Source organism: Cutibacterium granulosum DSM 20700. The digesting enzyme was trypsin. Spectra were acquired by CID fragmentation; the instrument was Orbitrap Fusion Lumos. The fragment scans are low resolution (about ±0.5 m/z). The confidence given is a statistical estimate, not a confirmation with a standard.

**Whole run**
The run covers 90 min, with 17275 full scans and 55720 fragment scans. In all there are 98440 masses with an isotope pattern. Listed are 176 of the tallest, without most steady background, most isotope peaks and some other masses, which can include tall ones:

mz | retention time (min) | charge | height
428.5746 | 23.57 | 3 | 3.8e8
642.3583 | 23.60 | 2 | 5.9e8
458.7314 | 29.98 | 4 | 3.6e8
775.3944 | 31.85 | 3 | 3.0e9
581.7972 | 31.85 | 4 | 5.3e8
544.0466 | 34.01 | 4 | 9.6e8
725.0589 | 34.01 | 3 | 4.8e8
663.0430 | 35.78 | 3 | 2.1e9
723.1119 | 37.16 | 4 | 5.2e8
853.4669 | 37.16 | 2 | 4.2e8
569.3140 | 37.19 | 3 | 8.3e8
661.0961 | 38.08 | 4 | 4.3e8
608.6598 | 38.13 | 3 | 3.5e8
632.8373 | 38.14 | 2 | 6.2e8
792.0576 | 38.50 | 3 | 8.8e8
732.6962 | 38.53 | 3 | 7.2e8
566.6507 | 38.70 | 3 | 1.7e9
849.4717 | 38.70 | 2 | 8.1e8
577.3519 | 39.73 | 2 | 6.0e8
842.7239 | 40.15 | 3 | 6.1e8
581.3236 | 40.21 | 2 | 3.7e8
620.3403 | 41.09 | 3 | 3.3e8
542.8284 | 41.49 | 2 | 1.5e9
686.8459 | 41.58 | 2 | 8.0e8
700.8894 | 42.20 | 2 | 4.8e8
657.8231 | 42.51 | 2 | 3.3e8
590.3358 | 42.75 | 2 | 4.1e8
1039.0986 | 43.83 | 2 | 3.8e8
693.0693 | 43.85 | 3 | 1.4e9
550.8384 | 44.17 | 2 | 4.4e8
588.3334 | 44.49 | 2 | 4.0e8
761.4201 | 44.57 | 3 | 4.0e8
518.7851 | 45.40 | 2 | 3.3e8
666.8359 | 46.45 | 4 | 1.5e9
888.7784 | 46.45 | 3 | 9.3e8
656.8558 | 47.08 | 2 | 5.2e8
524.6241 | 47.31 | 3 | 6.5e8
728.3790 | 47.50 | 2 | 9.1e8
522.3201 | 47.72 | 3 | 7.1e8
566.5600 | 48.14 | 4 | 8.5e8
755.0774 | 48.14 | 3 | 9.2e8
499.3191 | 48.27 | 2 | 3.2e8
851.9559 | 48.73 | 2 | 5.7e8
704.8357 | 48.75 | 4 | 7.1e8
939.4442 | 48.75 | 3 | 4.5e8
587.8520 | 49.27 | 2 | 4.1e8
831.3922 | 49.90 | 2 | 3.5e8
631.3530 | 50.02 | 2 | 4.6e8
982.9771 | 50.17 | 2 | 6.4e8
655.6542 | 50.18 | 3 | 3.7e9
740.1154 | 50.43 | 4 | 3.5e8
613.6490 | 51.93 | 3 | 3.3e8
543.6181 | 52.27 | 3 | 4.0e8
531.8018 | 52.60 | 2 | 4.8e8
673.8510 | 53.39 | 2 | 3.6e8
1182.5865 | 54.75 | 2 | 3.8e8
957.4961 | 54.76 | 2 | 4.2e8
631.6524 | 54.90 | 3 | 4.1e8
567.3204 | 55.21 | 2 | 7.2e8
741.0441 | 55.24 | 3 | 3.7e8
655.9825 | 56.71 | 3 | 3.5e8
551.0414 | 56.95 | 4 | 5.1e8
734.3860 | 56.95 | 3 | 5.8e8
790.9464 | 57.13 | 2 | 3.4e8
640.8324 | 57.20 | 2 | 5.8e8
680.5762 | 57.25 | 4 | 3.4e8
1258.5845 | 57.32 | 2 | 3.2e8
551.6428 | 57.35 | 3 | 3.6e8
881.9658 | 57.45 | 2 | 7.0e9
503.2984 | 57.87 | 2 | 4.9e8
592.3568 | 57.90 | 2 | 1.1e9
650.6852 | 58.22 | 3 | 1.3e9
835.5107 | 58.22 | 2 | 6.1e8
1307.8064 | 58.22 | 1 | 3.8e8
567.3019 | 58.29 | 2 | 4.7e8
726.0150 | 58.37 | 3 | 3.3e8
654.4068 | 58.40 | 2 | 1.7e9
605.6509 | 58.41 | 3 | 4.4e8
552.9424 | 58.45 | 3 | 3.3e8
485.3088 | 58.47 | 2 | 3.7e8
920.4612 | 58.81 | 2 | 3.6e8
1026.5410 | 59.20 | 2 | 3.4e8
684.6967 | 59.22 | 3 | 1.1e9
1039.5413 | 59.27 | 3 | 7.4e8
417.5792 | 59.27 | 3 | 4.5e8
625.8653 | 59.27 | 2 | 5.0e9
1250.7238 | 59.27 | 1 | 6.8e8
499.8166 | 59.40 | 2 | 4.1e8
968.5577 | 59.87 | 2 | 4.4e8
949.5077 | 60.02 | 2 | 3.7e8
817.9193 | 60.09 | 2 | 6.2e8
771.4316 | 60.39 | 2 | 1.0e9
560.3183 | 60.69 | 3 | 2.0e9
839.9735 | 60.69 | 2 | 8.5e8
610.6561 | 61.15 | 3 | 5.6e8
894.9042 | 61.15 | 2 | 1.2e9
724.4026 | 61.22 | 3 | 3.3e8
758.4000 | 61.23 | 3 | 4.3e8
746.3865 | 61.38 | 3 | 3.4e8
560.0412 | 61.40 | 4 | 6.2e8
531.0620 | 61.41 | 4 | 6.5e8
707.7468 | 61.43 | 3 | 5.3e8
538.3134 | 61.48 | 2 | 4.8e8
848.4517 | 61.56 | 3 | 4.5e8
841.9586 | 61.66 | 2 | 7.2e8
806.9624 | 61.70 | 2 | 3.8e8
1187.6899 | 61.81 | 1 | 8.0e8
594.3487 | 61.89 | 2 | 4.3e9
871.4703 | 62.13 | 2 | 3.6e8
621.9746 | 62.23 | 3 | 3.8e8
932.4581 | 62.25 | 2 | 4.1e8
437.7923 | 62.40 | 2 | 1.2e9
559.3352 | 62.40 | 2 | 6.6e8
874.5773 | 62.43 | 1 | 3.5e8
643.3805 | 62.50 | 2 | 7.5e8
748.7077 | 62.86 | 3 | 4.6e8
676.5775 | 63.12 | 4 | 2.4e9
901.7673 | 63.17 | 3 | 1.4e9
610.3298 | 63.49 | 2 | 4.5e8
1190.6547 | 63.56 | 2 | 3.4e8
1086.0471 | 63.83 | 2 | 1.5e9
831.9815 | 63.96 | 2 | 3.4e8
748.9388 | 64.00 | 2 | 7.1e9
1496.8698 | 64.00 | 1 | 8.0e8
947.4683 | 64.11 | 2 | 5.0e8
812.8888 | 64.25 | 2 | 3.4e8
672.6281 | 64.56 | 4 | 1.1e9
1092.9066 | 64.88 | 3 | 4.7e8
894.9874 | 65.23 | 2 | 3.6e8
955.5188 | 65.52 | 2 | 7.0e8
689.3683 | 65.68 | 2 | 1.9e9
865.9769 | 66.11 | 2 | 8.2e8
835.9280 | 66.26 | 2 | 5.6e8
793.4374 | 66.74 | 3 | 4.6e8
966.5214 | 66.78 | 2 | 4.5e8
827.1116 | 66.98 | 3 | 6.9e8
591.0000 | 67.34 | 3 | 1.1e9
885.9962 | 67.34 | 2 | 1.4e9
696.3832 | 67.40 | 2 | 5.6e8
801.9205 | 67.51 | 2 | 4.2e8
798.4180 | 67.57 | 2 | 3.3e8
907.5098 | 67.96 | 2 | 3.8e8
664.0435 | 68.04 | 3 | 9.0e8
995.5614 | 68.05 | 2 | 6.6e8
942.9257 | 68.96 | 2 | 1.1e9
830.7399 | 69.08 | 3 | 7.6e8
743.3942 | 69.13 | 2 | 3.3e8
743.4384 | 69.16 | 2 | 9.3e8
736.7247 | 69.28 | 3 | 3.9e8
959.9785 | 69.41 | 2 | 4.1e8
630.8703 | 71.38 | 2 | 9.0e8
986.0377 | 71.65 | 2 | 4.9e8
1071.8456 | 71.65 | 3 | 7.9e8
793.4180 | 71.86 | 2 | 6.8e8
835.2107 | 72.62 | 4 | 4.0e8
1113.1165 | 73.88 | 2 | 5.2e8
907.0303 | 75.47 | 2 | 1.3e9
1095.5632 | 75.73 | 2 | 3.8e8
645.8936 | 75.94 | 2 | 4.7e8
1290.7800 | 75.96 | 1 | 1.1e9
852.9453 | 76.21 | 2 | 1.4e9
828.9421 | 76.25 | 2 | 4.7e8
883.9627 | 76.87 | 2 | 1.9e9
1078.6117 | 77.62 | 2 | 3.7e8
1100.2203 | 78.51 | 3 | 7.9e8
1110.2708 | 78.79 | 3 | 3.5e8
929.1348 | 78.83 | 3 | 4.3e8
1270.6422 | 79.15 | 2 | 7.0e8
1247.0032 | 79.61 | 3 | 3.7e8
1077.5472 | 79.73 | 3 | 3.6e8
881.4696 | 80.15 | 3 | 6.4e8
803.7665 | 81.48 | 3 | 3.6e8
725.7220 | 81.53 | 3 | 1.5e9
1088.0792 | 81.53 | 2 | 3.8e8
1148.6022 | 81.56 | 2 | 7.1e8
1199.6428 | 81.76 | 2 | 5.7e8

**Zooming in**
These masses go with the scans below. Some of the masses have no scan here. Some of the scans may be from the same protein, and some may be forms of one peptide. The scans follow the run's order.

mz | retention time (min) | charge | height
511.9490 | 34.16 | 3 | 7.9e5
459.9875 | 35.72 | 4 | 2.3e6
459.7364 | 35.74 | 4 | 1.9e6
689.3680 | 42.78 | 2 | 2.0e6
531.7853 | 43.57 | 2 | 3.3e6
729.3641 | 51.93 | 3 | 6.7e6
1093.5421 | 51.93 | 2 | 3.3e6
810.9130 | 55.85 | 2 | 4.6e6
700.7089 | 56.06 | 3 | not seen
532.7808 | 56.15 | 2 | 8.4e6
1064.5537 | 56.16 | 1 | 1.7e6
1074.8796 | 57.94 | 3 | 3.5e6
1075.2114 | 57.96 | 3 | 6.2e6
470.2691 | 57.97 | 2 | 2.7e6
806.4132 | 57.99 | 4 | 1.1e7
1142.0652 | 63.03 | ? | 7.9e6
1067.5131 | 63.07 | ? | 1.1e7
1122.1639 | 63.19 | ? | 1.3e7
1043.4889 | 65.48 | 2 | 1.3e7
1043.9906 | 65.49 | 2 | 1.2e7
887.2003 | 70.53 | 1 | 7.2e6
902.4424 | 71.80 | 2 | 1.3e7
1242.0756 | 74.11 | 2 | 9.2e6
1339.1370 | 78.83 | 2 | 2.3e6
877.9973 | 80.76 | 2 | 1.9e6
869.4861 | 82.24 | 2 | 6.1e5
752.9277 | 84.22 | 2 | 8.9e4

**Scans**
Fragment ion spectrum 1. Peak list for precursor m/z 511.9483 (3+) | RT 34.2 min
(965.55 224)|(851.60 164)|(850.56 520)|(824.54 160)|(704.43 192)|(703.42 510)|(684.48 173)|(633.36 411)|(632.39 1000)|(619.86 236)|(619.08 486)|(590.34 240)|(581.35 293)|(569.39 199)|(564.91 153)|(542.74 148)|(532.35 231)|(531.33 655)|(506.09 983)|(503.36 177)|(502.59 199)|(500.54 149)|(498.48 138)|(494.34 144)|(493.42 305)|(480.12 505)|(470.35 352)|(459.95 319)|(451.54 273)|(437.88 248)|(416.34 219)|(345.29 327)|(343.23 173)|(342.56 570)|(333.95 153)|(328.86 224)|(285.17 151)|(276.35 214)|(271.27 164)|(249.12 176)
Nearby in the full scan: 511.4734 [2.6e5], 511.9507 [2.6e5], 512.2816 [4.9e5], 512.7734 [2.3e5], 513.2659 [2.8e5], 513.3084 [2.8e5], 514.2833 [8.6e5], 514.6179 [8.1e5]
Interpreted peaks:
632.39  y5
506.09  parent-H2O+++
531.33  y4
342.56  b6++
850.56  y7
703.42  y6
633.36  y5 iso1
470.35  b4
345.29  y3
459.95  y12+++
493.42  b9-H2O++
532.35  y4 iso1
965.55  y8
416.34  b7++
569.39  b5
502.59  b9++
704.43  y6 iso1
684.48  b6
851.60  y7 iso1
333.95  b6-H2O++
285.17  b5++
Possible sequences: {"RANKVDFATWVAR": "firm, 99%"}
From: Alpha-1,4 glucan phosphorylase (L860_08970, A0A9X5LU22)

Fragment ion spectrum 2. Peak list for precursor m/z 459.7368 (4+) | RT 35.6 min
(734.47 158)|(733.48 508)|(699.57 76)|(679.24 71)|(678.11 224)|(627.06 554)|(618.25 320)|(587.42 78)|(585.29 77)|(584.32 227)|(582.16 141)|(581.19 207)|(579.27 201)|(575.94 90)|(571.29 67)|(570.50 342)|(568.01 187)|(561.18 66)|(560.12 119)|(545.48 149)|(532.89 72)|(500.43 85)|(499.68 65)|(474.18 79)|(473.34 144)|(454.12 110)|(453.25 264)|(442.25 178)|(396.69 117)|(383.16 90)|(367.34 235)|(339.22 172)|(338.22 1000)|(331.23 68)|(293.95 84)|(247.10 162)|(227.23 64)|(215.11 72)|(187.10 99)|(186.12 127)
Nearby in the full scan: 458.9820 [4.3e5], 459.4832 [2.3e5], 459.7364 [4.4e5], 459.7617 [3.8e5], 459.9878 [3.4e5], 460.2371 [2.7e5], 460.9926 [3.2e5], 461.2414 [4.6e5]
Interpreted peaks:
338.22  y2
627.06  b12++
570.50  b11++
453.25  y3
584.32  y4
678.11  y11++
579.27  y15+++
560.12  y14+++
454.12  y3 iso1
575.94  y9++
383.16  b4
500.43  b14+++
585.29  y4 iso1
227.23  y3++
Possible sequences: {"TGSHVGFTRPVIMDYR": "firm, 99%"}
From: Extracellular nuclease (H641_08265, U1F7V8)

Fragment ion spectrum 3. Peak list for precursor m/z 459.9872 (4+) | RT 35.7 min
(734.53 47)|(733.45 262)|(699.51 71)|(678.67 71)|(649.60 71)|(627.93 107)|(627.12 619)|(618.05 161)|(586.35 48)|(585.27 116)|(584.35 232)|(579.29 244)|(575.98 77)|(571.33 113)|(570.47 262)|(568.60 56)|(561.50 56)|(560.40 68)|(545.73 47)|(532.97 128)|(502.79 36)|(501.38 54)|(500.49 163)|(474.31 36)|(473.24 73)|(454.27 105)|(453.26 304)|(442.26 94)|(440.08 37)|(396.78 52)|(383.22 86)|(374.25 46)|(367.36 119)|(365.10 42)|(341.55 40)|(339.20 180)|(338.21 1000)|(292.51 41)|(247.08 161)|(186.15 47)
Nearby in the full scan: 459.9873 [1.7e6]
Interpreted peaks:
338.21  y2
627.12  b12++
453.26  y3
570.47  b11++
579.29  y15+++
584.35  y4
500.49  b14+++
618.05  b12-H2O++
585.27  y4 iso1
454.27  y3 iso1
383.22  b4
575.98  y9++
649.60  y10++
365.10  b4-H2O
Possible sequences: {"TGSHVGFTRPVIMDYR picked at isotope +1": "firm, 99%"}
From: Extracellular nuclease (H641_08265, U1F7V8)

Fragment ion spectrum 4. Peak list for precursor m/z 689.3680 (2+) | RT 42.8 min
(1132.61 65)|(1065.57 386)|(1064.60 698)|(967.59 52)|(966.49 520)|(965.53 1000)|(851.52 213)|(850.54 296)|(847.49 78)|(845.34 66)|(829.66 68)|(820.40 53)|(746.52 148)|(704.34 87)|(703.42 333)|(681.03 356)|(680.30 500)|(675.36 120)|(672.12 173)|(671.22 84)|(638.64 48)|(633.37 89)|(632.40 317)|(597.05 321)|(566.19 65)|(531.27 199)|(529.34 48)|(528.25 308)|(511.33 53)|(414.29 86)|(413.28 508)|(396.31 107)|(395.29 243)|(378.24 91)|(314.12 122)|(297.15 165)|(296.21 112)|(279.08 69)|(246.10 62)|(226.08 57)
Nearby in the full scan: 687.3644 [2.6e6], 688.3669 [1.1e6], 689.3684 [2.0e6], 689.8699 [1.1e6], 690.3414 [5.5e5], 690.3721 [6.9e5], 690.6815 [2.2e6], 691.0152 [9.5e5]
Against scan 1, this peptide measures about 156.10 Da lighter. Shared peaks include that scan's y4, y5, y6, y7 and y8. Moved by the same mass: that scan's b4 to 314.12 (b3 here), b5 to 413.28 (b4 here), b6 to 528.25 (b5 here).
Interpreted peaks:
965.53  y8
1064.60  y9
966.49  y8 iso1
413.28  b4
680.30  parent-H2O++
1065.57  y9 iso1
703.42  y6
597.05  y10++
632.40  y5
528.25  b5
850.54  y7
395.29  b4-H2O
531.27  y4
297.15  b3-NH3
746.52  b7
314.12  b3
675.36  b6
296.21  b3-H2O
633.37  y5 iso1
704.34  y6 iso1
414.29  b4 iso1
847.49  b8
1132.61  b10
246.10  y2
511.33  b5-NH3
529.34  b5 iso1
Possible sequences: {"ANKVDFATWVAR": "firm, 99%"}
From: Alpha-1,4 glucan phosphorylase (L860_08970, A0A9X5LU22)

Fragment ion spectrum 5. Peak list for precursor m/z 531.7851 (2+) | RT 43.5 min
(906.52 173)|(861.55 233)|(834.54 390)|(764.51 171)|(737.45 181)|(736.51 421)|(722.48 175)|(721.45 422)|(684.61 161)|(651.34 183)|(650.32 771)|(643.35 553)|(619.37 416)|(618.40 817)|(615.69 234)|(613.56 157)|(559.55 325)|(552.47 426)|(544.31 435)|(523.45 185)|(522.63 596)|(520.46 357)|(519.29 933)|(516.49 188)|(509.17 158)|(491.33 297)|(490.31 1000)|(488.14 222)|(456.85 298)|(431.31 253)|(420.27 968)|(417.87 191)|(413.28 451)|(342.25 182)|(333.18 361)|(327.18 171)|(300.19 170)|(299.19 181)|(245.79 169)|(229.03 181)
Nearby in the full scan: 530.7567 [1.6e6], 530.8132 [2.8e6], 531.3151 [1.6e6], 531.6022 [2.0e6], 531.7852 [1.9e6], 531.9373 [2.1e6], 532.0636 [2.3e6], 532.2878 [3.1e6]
Interpreted peaks:
420.27  y4
519.29  y5
650.32  y6
522.63  parent-H2O++
643.35  b6
413.28  b4
544.31  b5
721.45  y7
834.54  y8
333.18  y3
520.46  y5 iso1
417.87  y8++
651.34  y6 iso1
342.25  b3
229.03  b2
722.48  y7 iso1
Possible sequences: {"IDLAMVSSAR": "firm, 99%"}
From: Phosphoglycerate mutase family protein (H641_05133, U1GFA9)

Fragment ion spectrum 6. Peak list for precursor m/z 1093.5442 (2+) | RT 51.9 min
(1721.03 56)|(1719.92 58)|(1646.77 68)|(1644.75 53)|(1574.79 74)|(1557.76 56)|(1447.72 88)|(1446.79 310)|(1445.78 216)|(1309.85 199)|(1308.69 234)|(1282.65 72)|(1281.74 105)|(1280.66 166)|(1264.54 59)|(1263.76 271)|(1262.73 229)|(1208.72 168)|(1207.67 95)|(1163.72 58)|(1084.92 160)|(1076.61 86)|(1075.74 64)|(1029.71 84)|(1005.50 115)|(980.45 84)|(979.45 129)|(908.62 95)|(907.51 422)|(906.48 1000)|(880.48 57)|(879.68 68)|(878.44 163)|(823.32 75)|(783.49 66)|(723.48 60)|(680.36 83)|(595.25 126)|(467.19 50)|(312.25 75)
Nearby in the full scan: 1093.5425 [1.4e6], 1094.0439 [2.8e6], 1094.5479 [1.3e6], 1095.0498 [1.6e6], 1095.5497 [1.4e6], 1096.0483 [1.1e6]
Interpreted peaks:
906.48  y7
907.51  y7 iso1
1263.76  b12-NH3
1308.69  y11
1262.73  b12-H2O
1445.78  y12
1309.85  y11 iso1
1280.66  b12
878.44  b8
979.45  b9
595.25  b6-H2O or y10-H2O++
1005.50  y8
1281.74  b12 iso1
1207.67  y10
1076.61  b10-H2O
980.45  b9 iso1
680.36  y5
312.25  b3-H2O
823.32  y14++
1719.92  b16
1163.72  b11-H2O
1721.03  b16 iso1
1644.75  y14
467.19  y3
Possible sequences: {"DLTVLAQHTDSVPENVYER": "firm, 99%"}
From: Alpha-1,4 glucan phosphorylase (L860_08970, A0A9X5LU22)

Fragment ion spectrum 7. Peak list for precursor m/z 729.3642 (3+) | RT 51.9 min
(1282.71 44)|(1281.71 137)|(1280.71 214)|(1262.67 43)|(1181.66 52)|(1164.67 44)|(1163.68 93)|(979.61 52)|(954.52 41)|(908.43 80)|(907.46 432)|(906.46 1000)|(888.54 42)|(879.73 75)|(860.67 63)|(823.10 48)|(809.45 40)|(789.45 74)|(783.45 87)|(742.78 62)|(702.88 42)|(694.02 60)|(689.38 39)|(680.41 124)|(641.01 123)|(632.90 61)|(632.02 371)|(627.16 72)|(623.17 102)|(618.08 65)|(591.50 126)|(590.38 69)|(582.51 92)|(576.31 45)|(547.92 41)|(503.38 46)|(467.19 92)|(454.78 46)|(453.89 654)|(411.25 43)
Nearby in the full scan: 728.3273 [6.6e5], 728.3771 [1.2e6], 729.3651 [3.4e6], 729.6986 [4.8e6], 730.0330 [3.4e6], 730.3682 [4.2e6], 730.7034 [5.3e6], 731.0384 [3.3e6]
Same neutral mass as scan 6, in a different charge state and at about the same time. Recurring here: scan 6's b12, y3, y5, y7 and y14++.
Interpreted peaks:
906.46  y7
453.89  y7++
907.46  y7 iso1
632.02  b12-H2O++
1280.71  b12
1281.71  b12 iso1
591.50  b11++
680.41  y5
641.01  b12++
1163.68  b11-H2O
582.51  b11-H2O++
467.19  y3
879.73  y15++
860.67  b16++
1181.66  b11
823.10  y14++
503.38  y8++
1164.67  b11-H2O iso1
411.25  b4-H2O
1262.67  b12-H2O
888.54  y7-H2O
547.92  b10++
809.45  y6
689.38  b13++
Possible sequences: {"DLTVLAQHTDSVPENVYER": "firm, 99%"}
From: Alpha-1,4 glucan phosphorylase (L860_08970, A0A9X5LU22)

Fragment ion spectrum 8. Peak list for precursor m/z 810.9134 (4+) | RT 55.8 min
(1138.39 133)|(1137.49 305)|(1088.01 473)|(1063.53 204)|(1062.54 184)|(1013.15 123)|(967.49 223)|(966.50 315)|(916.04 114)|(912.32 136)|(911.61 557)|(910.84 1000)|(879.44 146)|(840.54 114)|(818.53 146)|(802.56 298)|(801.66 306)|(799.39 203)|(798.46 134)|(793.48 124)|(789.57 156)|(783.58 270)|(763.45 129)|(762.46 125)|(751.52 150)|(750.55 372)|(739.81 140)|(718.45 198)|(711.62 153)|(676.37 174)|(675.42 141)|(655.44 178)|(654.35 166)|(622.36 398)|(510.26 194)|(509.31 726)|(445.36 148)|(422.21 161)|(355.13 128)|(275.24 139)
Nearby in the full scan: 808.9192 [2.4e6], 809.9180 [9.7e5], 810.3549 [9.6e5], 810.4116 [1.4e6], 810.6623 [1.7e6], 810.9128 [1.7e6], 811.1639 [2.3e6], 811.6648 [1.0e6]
Interpreted peaks:
910.84  b16++ or b25+++
509.31  y5
1088.01  b20++
622.36  y6
750.55  y7
966.50  y9
1137.49  b21++
967.49  y9 iso1
510.26  y5 iso1
422.21  y4
751.52  y7 iso1
445.36  b4
879.44  y8
275.24  y3
Possible sequences: {"VVFVHNYNVSPAEHIIPAADVSEQISM[+15.9949]AGK picked at isotope +2": "tentative, 40%", "VVFVHN[+0.9840]YNVSPAEHIIPAADVSEQISM[+15.9949]AGK picked at isotope +1": "speculative, 25%", "VVFVHNYN[+0.9840]VSPAEHIIPAADVSEQISM[+15.9949]AGK picked at isotope +1": "speculative, 25%"}
Deamidation and a 13C precursor both add about 1 Da.
From: Alpha-1,4 glucan phosphorylase (L860_08970, A0A9X5LU22)

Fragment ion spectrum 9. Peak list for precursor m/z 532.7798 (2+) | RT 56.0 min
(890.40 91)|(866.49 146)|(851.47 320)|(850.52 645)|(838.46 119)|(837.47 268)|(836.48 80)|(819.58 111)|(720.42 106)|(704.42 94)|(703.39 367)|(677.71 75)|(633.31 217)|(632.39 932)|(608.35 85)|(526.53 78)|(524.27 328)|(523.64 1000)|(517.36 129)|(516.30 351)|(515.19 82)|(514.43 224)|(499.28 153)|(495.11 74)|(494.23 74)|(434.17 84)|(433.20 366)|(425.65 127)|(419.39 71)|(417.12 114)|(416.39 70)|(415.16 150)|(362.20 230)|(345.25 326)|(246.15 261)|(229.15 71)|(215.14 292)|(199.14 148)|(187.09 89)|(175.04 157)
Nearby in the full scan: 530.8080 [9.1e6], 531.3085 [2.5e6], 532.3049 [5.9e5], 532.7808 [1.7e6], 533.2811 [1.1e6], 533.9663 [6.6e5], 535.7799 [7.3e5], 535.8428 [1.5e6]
Against scan 4, the neutral mass is about 313.18 Da lighter. Shared peaks include scan 4's y2, y5, y6 and y7. Moved by the same mass: scan 4's b5 to 215.14 (b2 here), b6 to 362.20 (b3 here), b7 to 433.20 (b4 here).
Interpreted peaks:
523.64  parent-H2O++
632.39  y5
850.52  y7
703.39  y6
433.20  b4
516.30  b5-H2O
345.25  y3
851.47  y7 iso1
215.14  b2
246.15  y2
362.20  b3
633.31  y5 iso1
175.04  y1
415.16  b4-H2O
517.36  b5-H2O iso1
720.42  b6
704.42  y6 iso1
890.40  b8
187.09  a2
434.17  b4 iso1
229.15  y2-NH3
Possible sequences: {"VDFATWVAR": "firm, 99%"}
From: Alpha-1,4 glucan phosphorylase (L860_08970, A0A9X5LU22)

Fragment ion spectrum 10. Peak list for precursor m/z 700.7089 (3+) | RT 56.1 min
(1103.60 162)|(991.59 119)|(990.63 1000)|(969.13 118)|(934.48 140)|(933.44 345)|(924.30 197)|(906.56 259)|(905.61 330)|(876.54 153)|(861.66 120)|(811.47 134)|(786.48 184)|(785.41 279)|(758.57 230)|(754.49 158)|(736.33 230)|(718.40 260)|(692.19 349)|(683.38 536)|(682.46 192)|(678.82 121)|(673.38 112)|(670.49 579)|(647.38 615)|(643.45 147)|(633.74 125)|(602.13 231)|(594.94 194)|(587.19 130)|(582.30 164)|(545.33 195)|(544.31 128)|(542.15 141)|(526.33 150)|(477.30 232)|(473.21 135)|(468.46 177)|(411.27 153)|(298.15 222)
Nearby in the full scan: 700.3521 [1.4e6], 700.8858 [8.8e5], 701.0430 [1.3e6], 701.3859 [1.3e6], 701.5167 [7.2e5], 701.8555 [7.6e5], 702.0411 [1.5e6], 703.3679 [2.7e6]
Interpreted peaks:
670.49  b6
905.61  y7
785.41  b7
758.57  y6
545.33  y9++
786.48  b7 iso1
526.33  y4-H2O
643.45  y5
542.15  b10++
544.31  y4
Possible sequences: {"REGVEVDPEAIFDVQIKR": "good, 90%"}
From: Alpha-1,4 glucan phosphorylase (L860_08970, A0A9X5LU22)

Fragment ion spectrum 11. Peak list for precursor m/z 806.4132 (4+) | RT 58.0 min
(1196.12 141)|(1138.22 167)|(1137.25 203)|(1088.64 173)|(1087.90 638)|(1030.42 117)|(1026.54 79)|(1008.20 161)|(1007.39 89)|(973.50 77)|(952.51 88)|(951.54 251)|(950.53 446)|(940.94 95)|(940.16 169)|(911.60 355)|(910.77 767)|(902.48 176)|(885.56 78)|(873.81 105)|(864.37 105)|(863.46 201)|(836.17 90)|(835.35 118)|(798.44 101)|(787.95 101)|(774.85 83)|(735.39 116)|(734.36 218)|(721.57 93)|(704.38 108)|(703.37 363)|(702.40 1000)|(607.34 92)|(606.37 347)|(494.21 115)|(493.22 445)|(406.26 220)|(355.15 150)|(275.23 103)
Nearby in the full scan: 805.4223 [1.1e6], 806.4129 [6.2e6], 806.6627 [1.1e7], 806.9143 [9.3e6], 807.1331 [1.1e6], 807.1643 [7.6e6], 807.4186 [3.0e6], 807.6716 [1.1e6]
Interpreted peaks:
702.40  y14++
910.77  b16++
1087.90  b20++
950.53  y9
493.22  y5
606.37  y6
951.54  y9 iso1
406.26  y4
734.36  y7
1137.25  b21++
863.46  y8
940.16  b26+++ or y18-NH3++
1030.42  b19++
735.39  y7 iso1
494.21  y5 iso1
864.37  y8 iso1
275.23  y3
607.34  y6 iso1
1007.39  b28+++
1026.54  b29+++
973.50  b8
Possible sequences: {"VVFVHNYNVSPAEHIIPAADVSEQISMAGK": "good, 90%"}
From: Alpha-1,4 glucan phosphorylase (L860_08970, A0A9X5LU22)

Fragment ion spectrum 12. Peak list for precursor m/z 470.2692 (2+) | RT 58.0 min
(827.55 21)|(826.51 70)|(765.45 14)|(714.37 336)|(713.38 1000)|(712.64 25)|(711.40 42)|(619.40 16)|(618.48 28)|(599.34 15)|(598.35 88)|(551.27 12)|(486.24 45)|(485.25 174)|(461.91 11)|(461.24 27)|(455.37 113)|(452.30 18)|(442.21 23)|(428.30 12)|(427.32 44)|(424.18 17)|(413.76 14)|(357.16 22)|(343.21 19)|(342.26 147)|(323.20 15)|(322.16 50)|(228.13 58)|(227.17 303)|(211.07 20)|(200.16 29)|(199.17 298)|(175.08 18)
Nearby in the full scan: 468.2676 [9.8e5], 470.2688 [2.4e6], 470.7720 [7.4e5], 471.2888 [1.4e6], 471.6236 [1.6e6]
Interpreted peaks:
713.38  y5
714.37  y5 iso1
227.17  b2
199.17  a2
485.25  y3
342.26  b3
455.37  b4
598.35  y4
826.51  y6
322.16  y2
486.24  y3 iso1
427.32  a4
618.48  b5
461.24  parent-H2O++
357.16  y5++
827.55  y6 iso1
599.34  y4 iso1
765.45  b6
Possible sequences: {"ILDLYFR": "firm, 99%"}
From: Alpha-1,4 glucan phosphorylase (L860_08970, A0A9X5LU22)

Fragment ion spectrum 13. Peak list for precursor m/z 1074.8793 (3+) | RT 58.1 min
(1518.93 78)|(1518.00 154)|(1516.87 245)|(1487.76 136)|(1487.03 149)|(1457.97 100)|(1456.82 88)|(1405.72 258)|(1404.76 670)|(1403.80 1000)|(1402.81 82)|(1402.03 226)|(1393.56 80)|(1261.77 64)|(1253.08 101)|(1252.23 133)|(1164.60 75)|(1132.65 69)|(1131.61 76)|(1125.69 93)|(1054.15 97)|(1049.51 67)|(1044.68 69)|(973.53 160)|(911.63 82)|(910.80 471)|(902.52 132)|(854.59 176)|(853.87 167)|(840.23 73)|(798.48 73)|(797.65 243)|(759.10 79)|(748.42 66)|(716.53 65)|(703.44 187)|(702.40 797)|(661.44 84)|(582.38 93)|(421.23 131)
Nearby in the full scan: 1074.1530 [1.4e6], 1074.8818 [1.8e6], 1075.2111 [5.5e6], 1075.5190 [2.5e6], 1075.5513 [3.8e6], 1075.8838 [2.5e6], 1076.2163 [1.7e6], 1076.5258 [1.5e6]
Same neutral mass as scan 11, at another charge and at about the same time. Shared peaks include that scan's b8, b16++ and y14++.
Interpreted peaks:
1403.80  y14
702.40  y14++
1404.76  y14 iso1
910.80  b16++
1516.87  y15
797.65  b14++
853.87  b15++
973.53  b8
1518.00  y15 iso1
1125.69  y22++
582.38  b5
1456.82  b13
759.10  y15++
1131.61  a10
1164.60  y11
1044.68  a9
1049.51  y10
716.53  y7-H2O
Possible sequences: {"VVFVHNYNVSPAEHIIPAADVSEQISMAGK": "good, 90%"}
From: Alpha-1,4 glucan phosphorylase (L860_08970, A0A9X5LU22)

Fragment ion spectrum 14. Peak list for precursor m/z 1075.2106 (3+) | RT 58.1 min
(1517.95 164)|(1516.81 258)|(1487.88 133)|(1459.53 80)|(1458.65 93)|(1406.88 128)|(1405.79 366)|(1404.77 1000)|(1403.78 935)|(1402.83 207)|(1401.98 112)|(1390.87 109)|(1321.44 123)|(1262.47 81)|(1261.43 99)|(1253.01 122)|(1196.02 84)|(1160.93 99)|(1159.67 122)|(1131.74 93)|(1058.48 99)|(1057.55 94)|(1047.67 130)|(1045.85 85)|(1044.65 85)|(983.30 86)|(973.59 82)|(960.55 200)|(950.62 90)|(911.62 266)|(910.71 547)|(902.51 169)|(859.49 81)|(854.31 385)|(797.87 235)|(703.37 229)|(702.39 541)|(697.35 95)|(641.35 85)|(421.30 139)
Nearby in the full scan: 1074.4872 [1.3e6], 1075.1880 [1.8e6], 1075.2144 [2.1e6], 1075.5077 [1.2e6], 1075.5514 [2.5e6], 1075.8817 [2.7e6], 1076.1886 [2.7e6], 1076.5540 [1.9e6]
Interpreted peaks:
1404.77  y14 iso1
1403.78  y14
910.71  b16++
702.39  y14++
854.31  b15++
1516.81  y15
797.87  b14++
960.55  y27+++
1517.95  y15 iso1
697.35  b6
950.62  y9
Possible sequences: {"VVFVHN[+0.9840]YNVSPAEHIIPAADVSEQISMAGK": "speculative, 25%", "VVFVHNYN[+0.9840]VSPAEHIIPAADVSEQISMAGK": "speculative, 15%"}
The site of the modification is ambiguous.
From: Alpha-1,4 glucan phosphorylase (L860_08970, A0A9X5LU22), if the peptide is right

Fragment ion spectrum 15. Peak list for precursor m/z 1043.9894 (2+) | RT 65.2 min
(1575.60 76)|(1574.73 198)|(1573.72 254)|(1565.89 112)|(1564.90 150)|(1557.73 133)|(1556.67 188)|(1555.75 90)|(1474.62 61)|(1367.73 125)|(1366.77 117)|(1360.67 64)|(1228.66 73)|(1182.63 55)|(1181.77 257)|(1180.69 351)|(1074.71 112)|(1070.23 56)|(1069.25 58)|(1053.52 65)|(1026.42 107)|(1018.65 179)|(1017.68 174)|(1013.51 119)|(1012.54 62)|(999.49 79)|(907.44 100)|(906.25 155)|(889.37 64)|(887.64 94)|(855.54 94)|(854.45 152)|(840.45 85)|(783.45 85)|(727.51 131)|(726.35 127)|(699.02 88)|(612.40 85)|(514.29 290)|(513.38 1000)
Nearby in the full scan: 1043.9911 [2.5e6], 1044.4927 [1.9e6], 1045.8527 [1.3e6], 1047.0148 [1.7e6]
Interpreted peaks:
513.38  y5
1180.69  y10
514.29  y5 iso1
1181.77  y10 iso1
1573.72  b12
1574.73  b12 iso1
1556.67  b12-NH3
1017.68  y9
906.25  b7
854.45  y8
1564.90  y13
1557.73  b12-NH3 iso1
726.35  y7
1367.73  y11 iso1
1366.77  y11
1565.89  y13 iso1
907.44  b7 iso1
855.54  y8 iso1
1555.75  b12-H2O
840.45  y14++
612.40  y6
999.49  y9-H2O
889.37  b7-NH3
1360.67  b10
1474.62  b11
1069.25  b8
Possible sequences: {"ENYDPTWYYQNVPGLAR picked at isotope +1": "firm, 98%"}
From: Alpha-1,4 glucan phosphorylase (L860_08970, A0A9X5LU22)

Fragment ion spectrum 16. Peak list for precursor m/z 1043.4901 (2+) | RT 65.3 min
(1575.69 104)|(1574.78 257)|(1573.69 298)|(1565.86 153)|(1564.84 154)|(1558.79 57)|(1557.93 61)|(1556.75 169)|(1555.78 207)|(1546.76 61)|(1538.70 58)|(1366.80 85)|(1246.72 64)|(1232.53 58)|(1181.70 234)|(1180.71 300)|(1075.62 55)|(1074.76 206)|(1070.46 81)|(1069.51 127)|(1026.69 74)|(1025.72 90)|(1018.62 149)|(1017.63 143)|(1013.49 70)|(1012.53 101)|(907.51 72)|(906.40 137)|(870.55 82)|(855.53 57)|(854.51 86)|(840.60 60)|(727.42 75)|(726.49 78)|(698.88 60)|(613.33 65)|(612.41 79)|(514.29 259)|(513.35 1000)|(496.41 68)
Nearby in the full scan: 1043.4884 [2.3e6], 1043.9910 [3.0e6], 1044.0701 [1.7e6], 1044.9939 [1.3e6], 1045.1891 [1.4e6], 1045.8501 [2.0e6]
Interpreted peaks:
513.35  y5
1180.71  y10
1573.69  b12
514.29  y5 iso1
1574.78  b12 iso1
1181.70  y10 iso1
1555.78  b12-H2O
1556.75  b12-H2O iso1
1564.84  y13
1565.86  y13 iso1
1017.63  y9
906.40  b7
1069.51  b8
854.51  y8
1366.80  y11
1070.46  b8 iso1
612.41  y6
726.49  y7
907.51  b7 iso1
496.41  y5-NH3
1546.76  y13-H2O
840.60  y14++
1232.53  b9
855.53  y8 iso1
Possible sequences: {"ENYDPTWYYQNVPGLAR": "firm, 99%"}
From: Alpha-1,4 glucan phosphorylase (L860_08970, A0A9X5LU22)

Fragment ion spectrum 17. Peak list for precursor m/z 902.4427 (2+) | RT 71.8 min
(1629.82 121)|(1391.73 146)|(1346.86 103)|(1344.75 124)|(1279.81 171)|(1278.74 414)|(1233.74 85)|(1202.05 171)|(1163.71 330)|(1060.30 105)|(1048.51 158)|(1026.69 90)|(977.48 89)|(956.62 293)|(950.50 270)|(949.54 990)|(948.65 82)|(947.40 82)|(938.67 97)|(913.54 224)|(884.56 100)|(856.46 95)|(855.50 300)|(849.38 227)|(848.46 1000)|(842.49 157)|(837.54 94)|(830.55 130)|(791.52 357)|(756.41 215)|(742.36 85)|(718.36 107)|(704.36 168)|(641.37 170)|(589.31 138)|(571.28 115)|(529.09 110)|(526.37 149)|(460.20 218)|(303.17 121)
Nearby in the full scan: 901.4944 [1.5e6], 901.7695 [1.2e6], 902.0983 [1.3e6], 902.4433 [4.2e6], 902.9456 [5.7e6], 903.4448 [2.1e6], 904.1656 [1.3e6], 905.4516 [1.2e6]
Interpreted peaks:
848.46  y7
949.54  y8
1278.74  y11
791.52  y6
1163.71  y10
855.50  b8
956.62  b9
950.50  y8 iso1
849.38  y7 iso1
460.20  y3
756.41  b7
1279.81  y11 iso1
641.37  b6
704.36  y5
1048.51  y9
526.37  b5
1391.73  y12
589.31  y4
1344.75  b13
1629.82  b15
571.28  y4-H2O
856.46  b8 iso1
837.54  b8-H2O
Possible sequences: {"LADLLDDVTGSDEWVR": "firm, 99%"}
From: Alpha-1,4 glucan phosphorylase (L860_08970, A0A9X5LU22)

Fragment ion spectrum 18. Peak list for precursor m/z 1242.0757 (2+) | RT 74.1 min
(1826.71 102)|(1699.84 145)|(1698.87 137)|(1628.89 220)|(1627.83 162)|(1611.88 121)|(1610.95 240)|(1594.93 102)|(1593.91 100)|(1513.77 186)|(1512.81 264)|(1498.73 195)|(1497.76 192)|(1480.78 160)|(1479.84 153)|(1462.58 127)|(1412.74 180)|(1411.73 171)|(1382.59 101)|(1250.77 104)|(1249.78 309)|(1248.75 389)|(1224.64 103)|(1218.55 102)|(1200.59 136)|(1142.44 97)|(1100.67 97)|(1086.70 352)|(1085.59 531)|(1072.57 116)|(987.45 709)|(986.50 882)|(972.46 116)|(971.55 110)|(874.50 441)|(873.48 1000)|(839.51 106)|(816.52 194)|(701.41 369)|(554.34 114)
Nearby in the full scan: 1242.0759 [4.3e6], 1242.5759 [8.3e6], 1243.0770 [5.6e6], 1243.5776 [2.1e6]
Interpreted peaks:
873.48  y7
986.50  y8
987.45  y8 iso1
1085.59  y9
874.50  y7 iso1
1248.75  y10
701.41  y5
1086.70  y9 iso1
1249.78  y10 iso1
1512.81  y12
1610.95  b15
1498.73  b14 iso1
816.52  y6
1497.76  b14
1513.77  y12 iso1
1412.74  y11 iso1
1411.73  y11
1627.83  y13
1480.78  b14-NH3
1479.84  b14-H2O
1699.84  y14 iso1
1698.87  y14
1611.88  b15 iso1
1072.57  b11
554.34  y4
971.55  b10
839.51  b9-NH3
1594.93  b15-NH3 iso1
1218.55  b12-NH3
1593.91  b15-NH3
1142.44  y20++
Possible sequences: {"SLLDGGNQADTYYVLGDFESYR": "firm, 99%"}
From: Alpha-1,4 glucan phosphorylase (L860_08970, A0A9X5LU22)

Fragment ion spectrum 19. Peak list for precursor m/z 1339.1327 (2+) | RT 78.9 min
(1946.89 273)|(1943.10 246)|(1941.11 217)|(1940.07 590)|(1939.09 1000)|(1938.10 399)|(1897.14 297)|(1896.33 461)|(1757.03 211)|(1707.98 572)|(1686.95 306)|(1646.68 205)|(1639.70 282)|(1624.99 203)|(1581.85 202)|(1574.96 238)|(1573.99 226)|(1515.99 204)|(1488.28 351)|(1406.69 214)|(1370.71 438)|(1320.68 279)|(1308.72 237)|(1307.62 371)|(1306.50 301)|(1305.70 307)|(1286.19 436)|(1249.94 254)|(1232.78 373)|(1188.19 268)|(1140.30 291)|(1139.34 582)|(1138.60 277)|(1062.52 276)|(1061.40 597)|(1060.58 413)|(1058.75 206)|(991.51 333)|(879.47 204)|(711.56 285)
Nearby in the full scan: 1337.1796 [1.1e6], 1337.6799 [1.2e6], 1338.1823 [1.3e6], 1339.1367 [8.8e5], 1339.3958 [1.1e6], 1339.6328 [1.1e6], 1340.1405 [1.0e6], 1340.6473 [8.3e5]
Interpreted peaks:
1686.95  y15
1946.89  y17
Possible sequences: {"EFAGEPVFLLGDFNAYGMEDPVMK picked at isotope +1": "tentative, 45%"}
From: Extracellular nuclease (H641_08265, U1F7V8), if the peptide is right

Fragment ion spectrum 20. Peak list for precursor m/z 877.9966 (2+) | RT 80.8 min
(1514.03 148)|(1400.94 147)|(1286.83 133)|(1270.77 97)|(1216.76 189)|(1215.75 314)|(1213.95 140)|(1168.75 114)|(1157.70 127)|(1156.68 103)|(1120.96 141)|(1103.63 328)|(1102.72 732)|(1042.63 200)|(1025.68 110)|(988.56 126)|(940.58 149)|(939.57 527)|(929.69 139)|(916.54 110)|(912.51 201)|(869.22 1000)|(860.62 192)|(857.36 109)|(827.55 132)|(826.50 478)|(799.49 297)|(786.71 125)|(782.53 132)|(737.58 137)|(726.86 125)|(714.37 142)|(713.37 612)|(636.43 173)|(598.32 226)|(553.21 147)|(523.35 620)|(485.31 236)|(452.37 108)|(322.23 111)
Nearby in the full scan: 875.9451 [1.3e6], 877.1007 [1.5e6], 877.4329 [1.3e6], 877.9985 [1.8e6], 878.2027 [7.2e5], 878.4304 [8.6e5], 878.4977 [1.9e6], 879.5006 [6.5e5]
Against scan 12, the neutral mass is about 815.45 Da heavier. Shared peaks include scan 12's y2, y3, y4, y5 and y6. Moved by the same mass: that scan's b2 to 1042.63 (b9 here), b3 to 1157.70 (b10 here), b4 to 1270.77 (b11 here).
Interpreted peaks:
869.22  parent-H2O++
1102.72  y8
523.35  b5-NH3
713.37  y5
939.57  y7
826.50  y6
1103.63  y8 iso1
1215.75  y9
799.49  b7-NH3
485.31  y3
598.32  y4
912.51  b8-NH3
1042.63  b9
1216.76  y9 iso1
636.43  b6-NH3
940.58  y7 iso1
1514.03  y12
1400.94  y11
714.37  y5 iso1
929.69  b8
1286.83  y10
827.55  y6 iso1
1157.70  b10
322.23  y2
1025.68  b9-NH3
452.37  b4-NH3
1270.77  b11
Possible sequences: {"QLLNALYILDLYFR": "firm, 99%"}
From: Alpha-1,4 glucan phosphorylase (L860_08970, A0A9X5LU22)

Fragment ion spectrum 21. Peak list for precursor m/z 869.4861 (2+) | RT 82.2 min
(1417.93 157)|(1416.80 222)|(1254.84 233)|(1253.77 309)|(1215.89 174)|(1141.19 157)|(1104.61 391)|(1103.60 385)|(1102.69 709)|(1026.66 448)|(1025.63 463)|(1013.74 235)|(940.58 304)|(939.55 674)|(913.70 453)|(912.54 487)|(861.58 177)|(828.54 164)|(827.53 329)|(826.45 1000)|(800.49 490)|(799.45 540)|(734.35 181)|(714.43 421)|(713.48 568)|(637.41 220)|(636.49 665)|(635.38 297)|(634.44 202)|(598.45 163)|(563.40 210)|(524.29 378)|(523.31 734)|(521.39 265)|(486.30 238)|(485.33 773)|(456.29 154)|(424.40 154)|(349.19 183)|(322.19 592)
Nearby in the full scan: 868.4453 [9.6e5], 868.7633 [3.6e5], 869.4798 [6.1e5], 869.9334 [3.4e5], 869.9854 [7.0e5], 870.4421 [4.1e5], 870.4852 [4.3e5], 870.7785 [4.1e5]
Compared with scan 20, this peptide measures about 17.02 Da lighter. The peaks in common include scan 20's y2, y3, y4, y5, y6, y7, y8 and y9. Shifted by that mass: scan 20's b8 to 912.54, b9 to 1025.63, b11 to 1253.77.
Interpreted peaks:
826.45  y6
485.33  y3
523.31  b5
1102.69  y8
939.55  y7
636.49  b6
322.19  y2
713.48  y5
799.45  b7
912.54  b8
1025.63  b9
1103.60  y8 iso1
827.53  y6 iso1
1253.77  b11
940.58  y7 iso1
486.30  y3 iso1
1254.84  b11 iso1
1416.80  b12
637.41  b6 iso1
1215.89  y9
598.45  y4
1417.93  b12 iso1
424.40  a4
Possible sequences: {"[-17.0265]-QLLNALYILDLYFR": "firm, 99%"}
From: Alpha-1,4 glucan phosphorylase (L860_08970, A0A9X5LU22)

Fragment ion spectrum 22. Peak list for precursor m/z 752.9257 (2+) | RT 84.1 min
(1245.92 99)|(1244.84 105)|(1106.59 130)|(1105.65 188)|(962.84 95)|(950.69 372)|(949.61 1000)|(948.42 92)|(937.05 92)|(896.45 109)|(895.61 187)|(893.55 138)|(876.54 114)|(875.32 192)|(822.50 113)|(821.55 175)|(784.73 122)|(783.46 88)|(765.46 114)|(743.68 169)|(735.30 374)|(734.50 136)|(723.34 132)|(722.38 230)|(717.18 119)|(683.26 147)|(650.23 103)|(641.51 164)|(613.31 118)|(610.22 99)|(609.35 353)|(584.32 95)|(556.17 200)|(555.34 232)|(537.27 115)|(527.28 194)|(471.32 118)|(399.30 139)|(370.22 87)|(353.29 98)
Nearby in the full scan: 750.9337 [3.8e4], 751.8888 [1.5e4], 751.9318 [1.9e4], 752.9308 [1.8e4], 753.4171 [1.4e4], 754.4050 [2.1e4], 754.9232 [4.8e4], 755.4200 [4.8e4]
Interpreted peaks: no assignments
Possible sequences: no peptide assigned

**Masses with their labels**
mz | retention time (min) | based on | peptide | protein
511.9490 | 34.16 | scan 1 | RANKVDFATWVAR | Alpha-1,4 glucan phosphorylase (A0A9X5LU22)
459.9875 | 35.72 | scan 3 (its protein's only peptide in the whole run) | TGSHVGFTRPVIMDYR picked at isotope +1 | Extracellular nuclease (U1F7V8) (rests on one peptide)
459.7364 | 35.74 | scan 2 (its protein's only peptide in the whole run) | TGSHVGFTRPVIMDYR | Extracellular nuclease (U1F7V8) (rests on one peptide)
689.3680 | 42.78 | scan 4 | ANKVDFATWVAR | Alpha-1,4 glucan phosphorylase (A0A9X5LU22)
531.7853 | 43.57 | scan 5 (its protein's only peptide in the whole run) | IDLAMVSSAR | Phosphoglycerate mutase family protein (U1GFA9) (rests on one peptide)
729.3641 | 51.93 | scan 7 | DLTVLAQHTDSVPENVYER | Alpha-1,4 glucan phosphorylase (A0A9X5LU22)
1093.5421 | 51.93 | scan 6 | DLTVLAQHTDSVPENVYER | Alpha-1,4 glucan phosphorylase (A0A9X5LU22)
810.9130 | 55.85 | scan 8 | VVFVHNYNVSPAEHIIPAADVSEQISM[+15.9949]AGK picked at isotope +2 (uncertain) | Alpha-1,4 glucan phosphorylase (A0A9X5LU22)
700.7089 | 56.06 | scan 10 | REGVEVDPEAIFDVQIKR | Alpha-1,4 glucan phosphorylase (A0A9X5LU22)
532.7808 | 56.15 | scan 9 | VDFATWVAR | Alpha-1,4 glucan phosphorylase (A0A9X5LU22)
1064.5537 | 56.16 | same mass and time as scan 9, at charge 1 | VDFATWVAR | Alpha-1,4 glucan phosphorylase (A0A9X5LU22)
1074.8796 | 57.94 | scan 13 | VVFVHNYNVSPAEHIIPAADVSEQISMAGK | Alpha-1,4 glucan phosphorylase (A0A9X5LU22)
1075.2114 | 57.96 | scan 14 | VVFVHN[+0.9840]YNVSPAEHIIPAADVSEQISMAGK (only a guess) | Alpha-1,4 glucan phosphorylase (A0A9X5LU22), if the peptide is right
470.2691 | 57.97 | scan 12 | ILDLYFR | Alpha-1,4 glucan phosphorylase (A0A9X5LU22)
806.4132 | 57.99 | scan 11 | VVFVHNYNVSPAEHIIPAADVSEQISMAGK | Alpha-1,4 glucan phosphorylase (A0A9X5LU22)
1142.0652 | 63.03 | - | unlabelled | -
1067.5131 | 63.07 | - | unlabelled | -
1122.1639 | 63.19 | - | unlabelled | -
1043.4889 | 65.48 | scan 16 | ENYDPTWYYQNVPGLAR | Alpha-1,4 glucan phosphorylase (A0A9X5LU22)
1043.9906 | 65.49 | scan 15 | ENYDPTWYYQNVPGLAR picked at isotope +1 | Alpha-1,4 glucan phosphorylase (A0A9X5LU22)
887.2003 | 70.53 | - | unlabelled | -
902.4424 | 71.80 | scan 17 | LADLLDDVTGSDEWVR | Alpha-1,4 glucan phosphorylase (A0A9X5LU22)
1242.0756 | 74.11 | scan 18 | SLLDGGNQADTYYVLGDFESYR | Alpha-1,4 glucan phosphorylase (A0A9X5LU22)
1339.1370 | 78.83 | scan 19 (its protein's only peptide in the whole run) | EFAGEPVFLLGDFNAYGMEDPVMK picked at isotope +1 (only a guess) | Extracellular nuclease (U1F7V8), if the peptide is right (rests on one peptide)
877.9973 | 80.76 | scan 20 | QLLNALYILDLYFR | Alpha-1,4 glucan phosphorylase (A0A9X5LU22)
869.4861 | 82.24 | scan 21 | [-17.0265]-QLLNALYILDLYFR | Alpha-1,4 glucan phosphorylase (A0A9X5LU22)
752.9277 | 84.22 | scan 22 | unlabelled | -

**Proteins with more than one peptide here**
- Scans 1, 4, 6, 7, 8, 9, 10, 11, 12, 13, 15, 16, 17, 18, 20 and 21: 11 peptides of Alpha-1,4 glucan phosphorylase (L860_08970, A0A9X5LU22). These scans cover residues 450-484, 490-520, 527-540, 593-622, 674-690 and 714-735 of its 789 residues. Scan 14 may belong here too.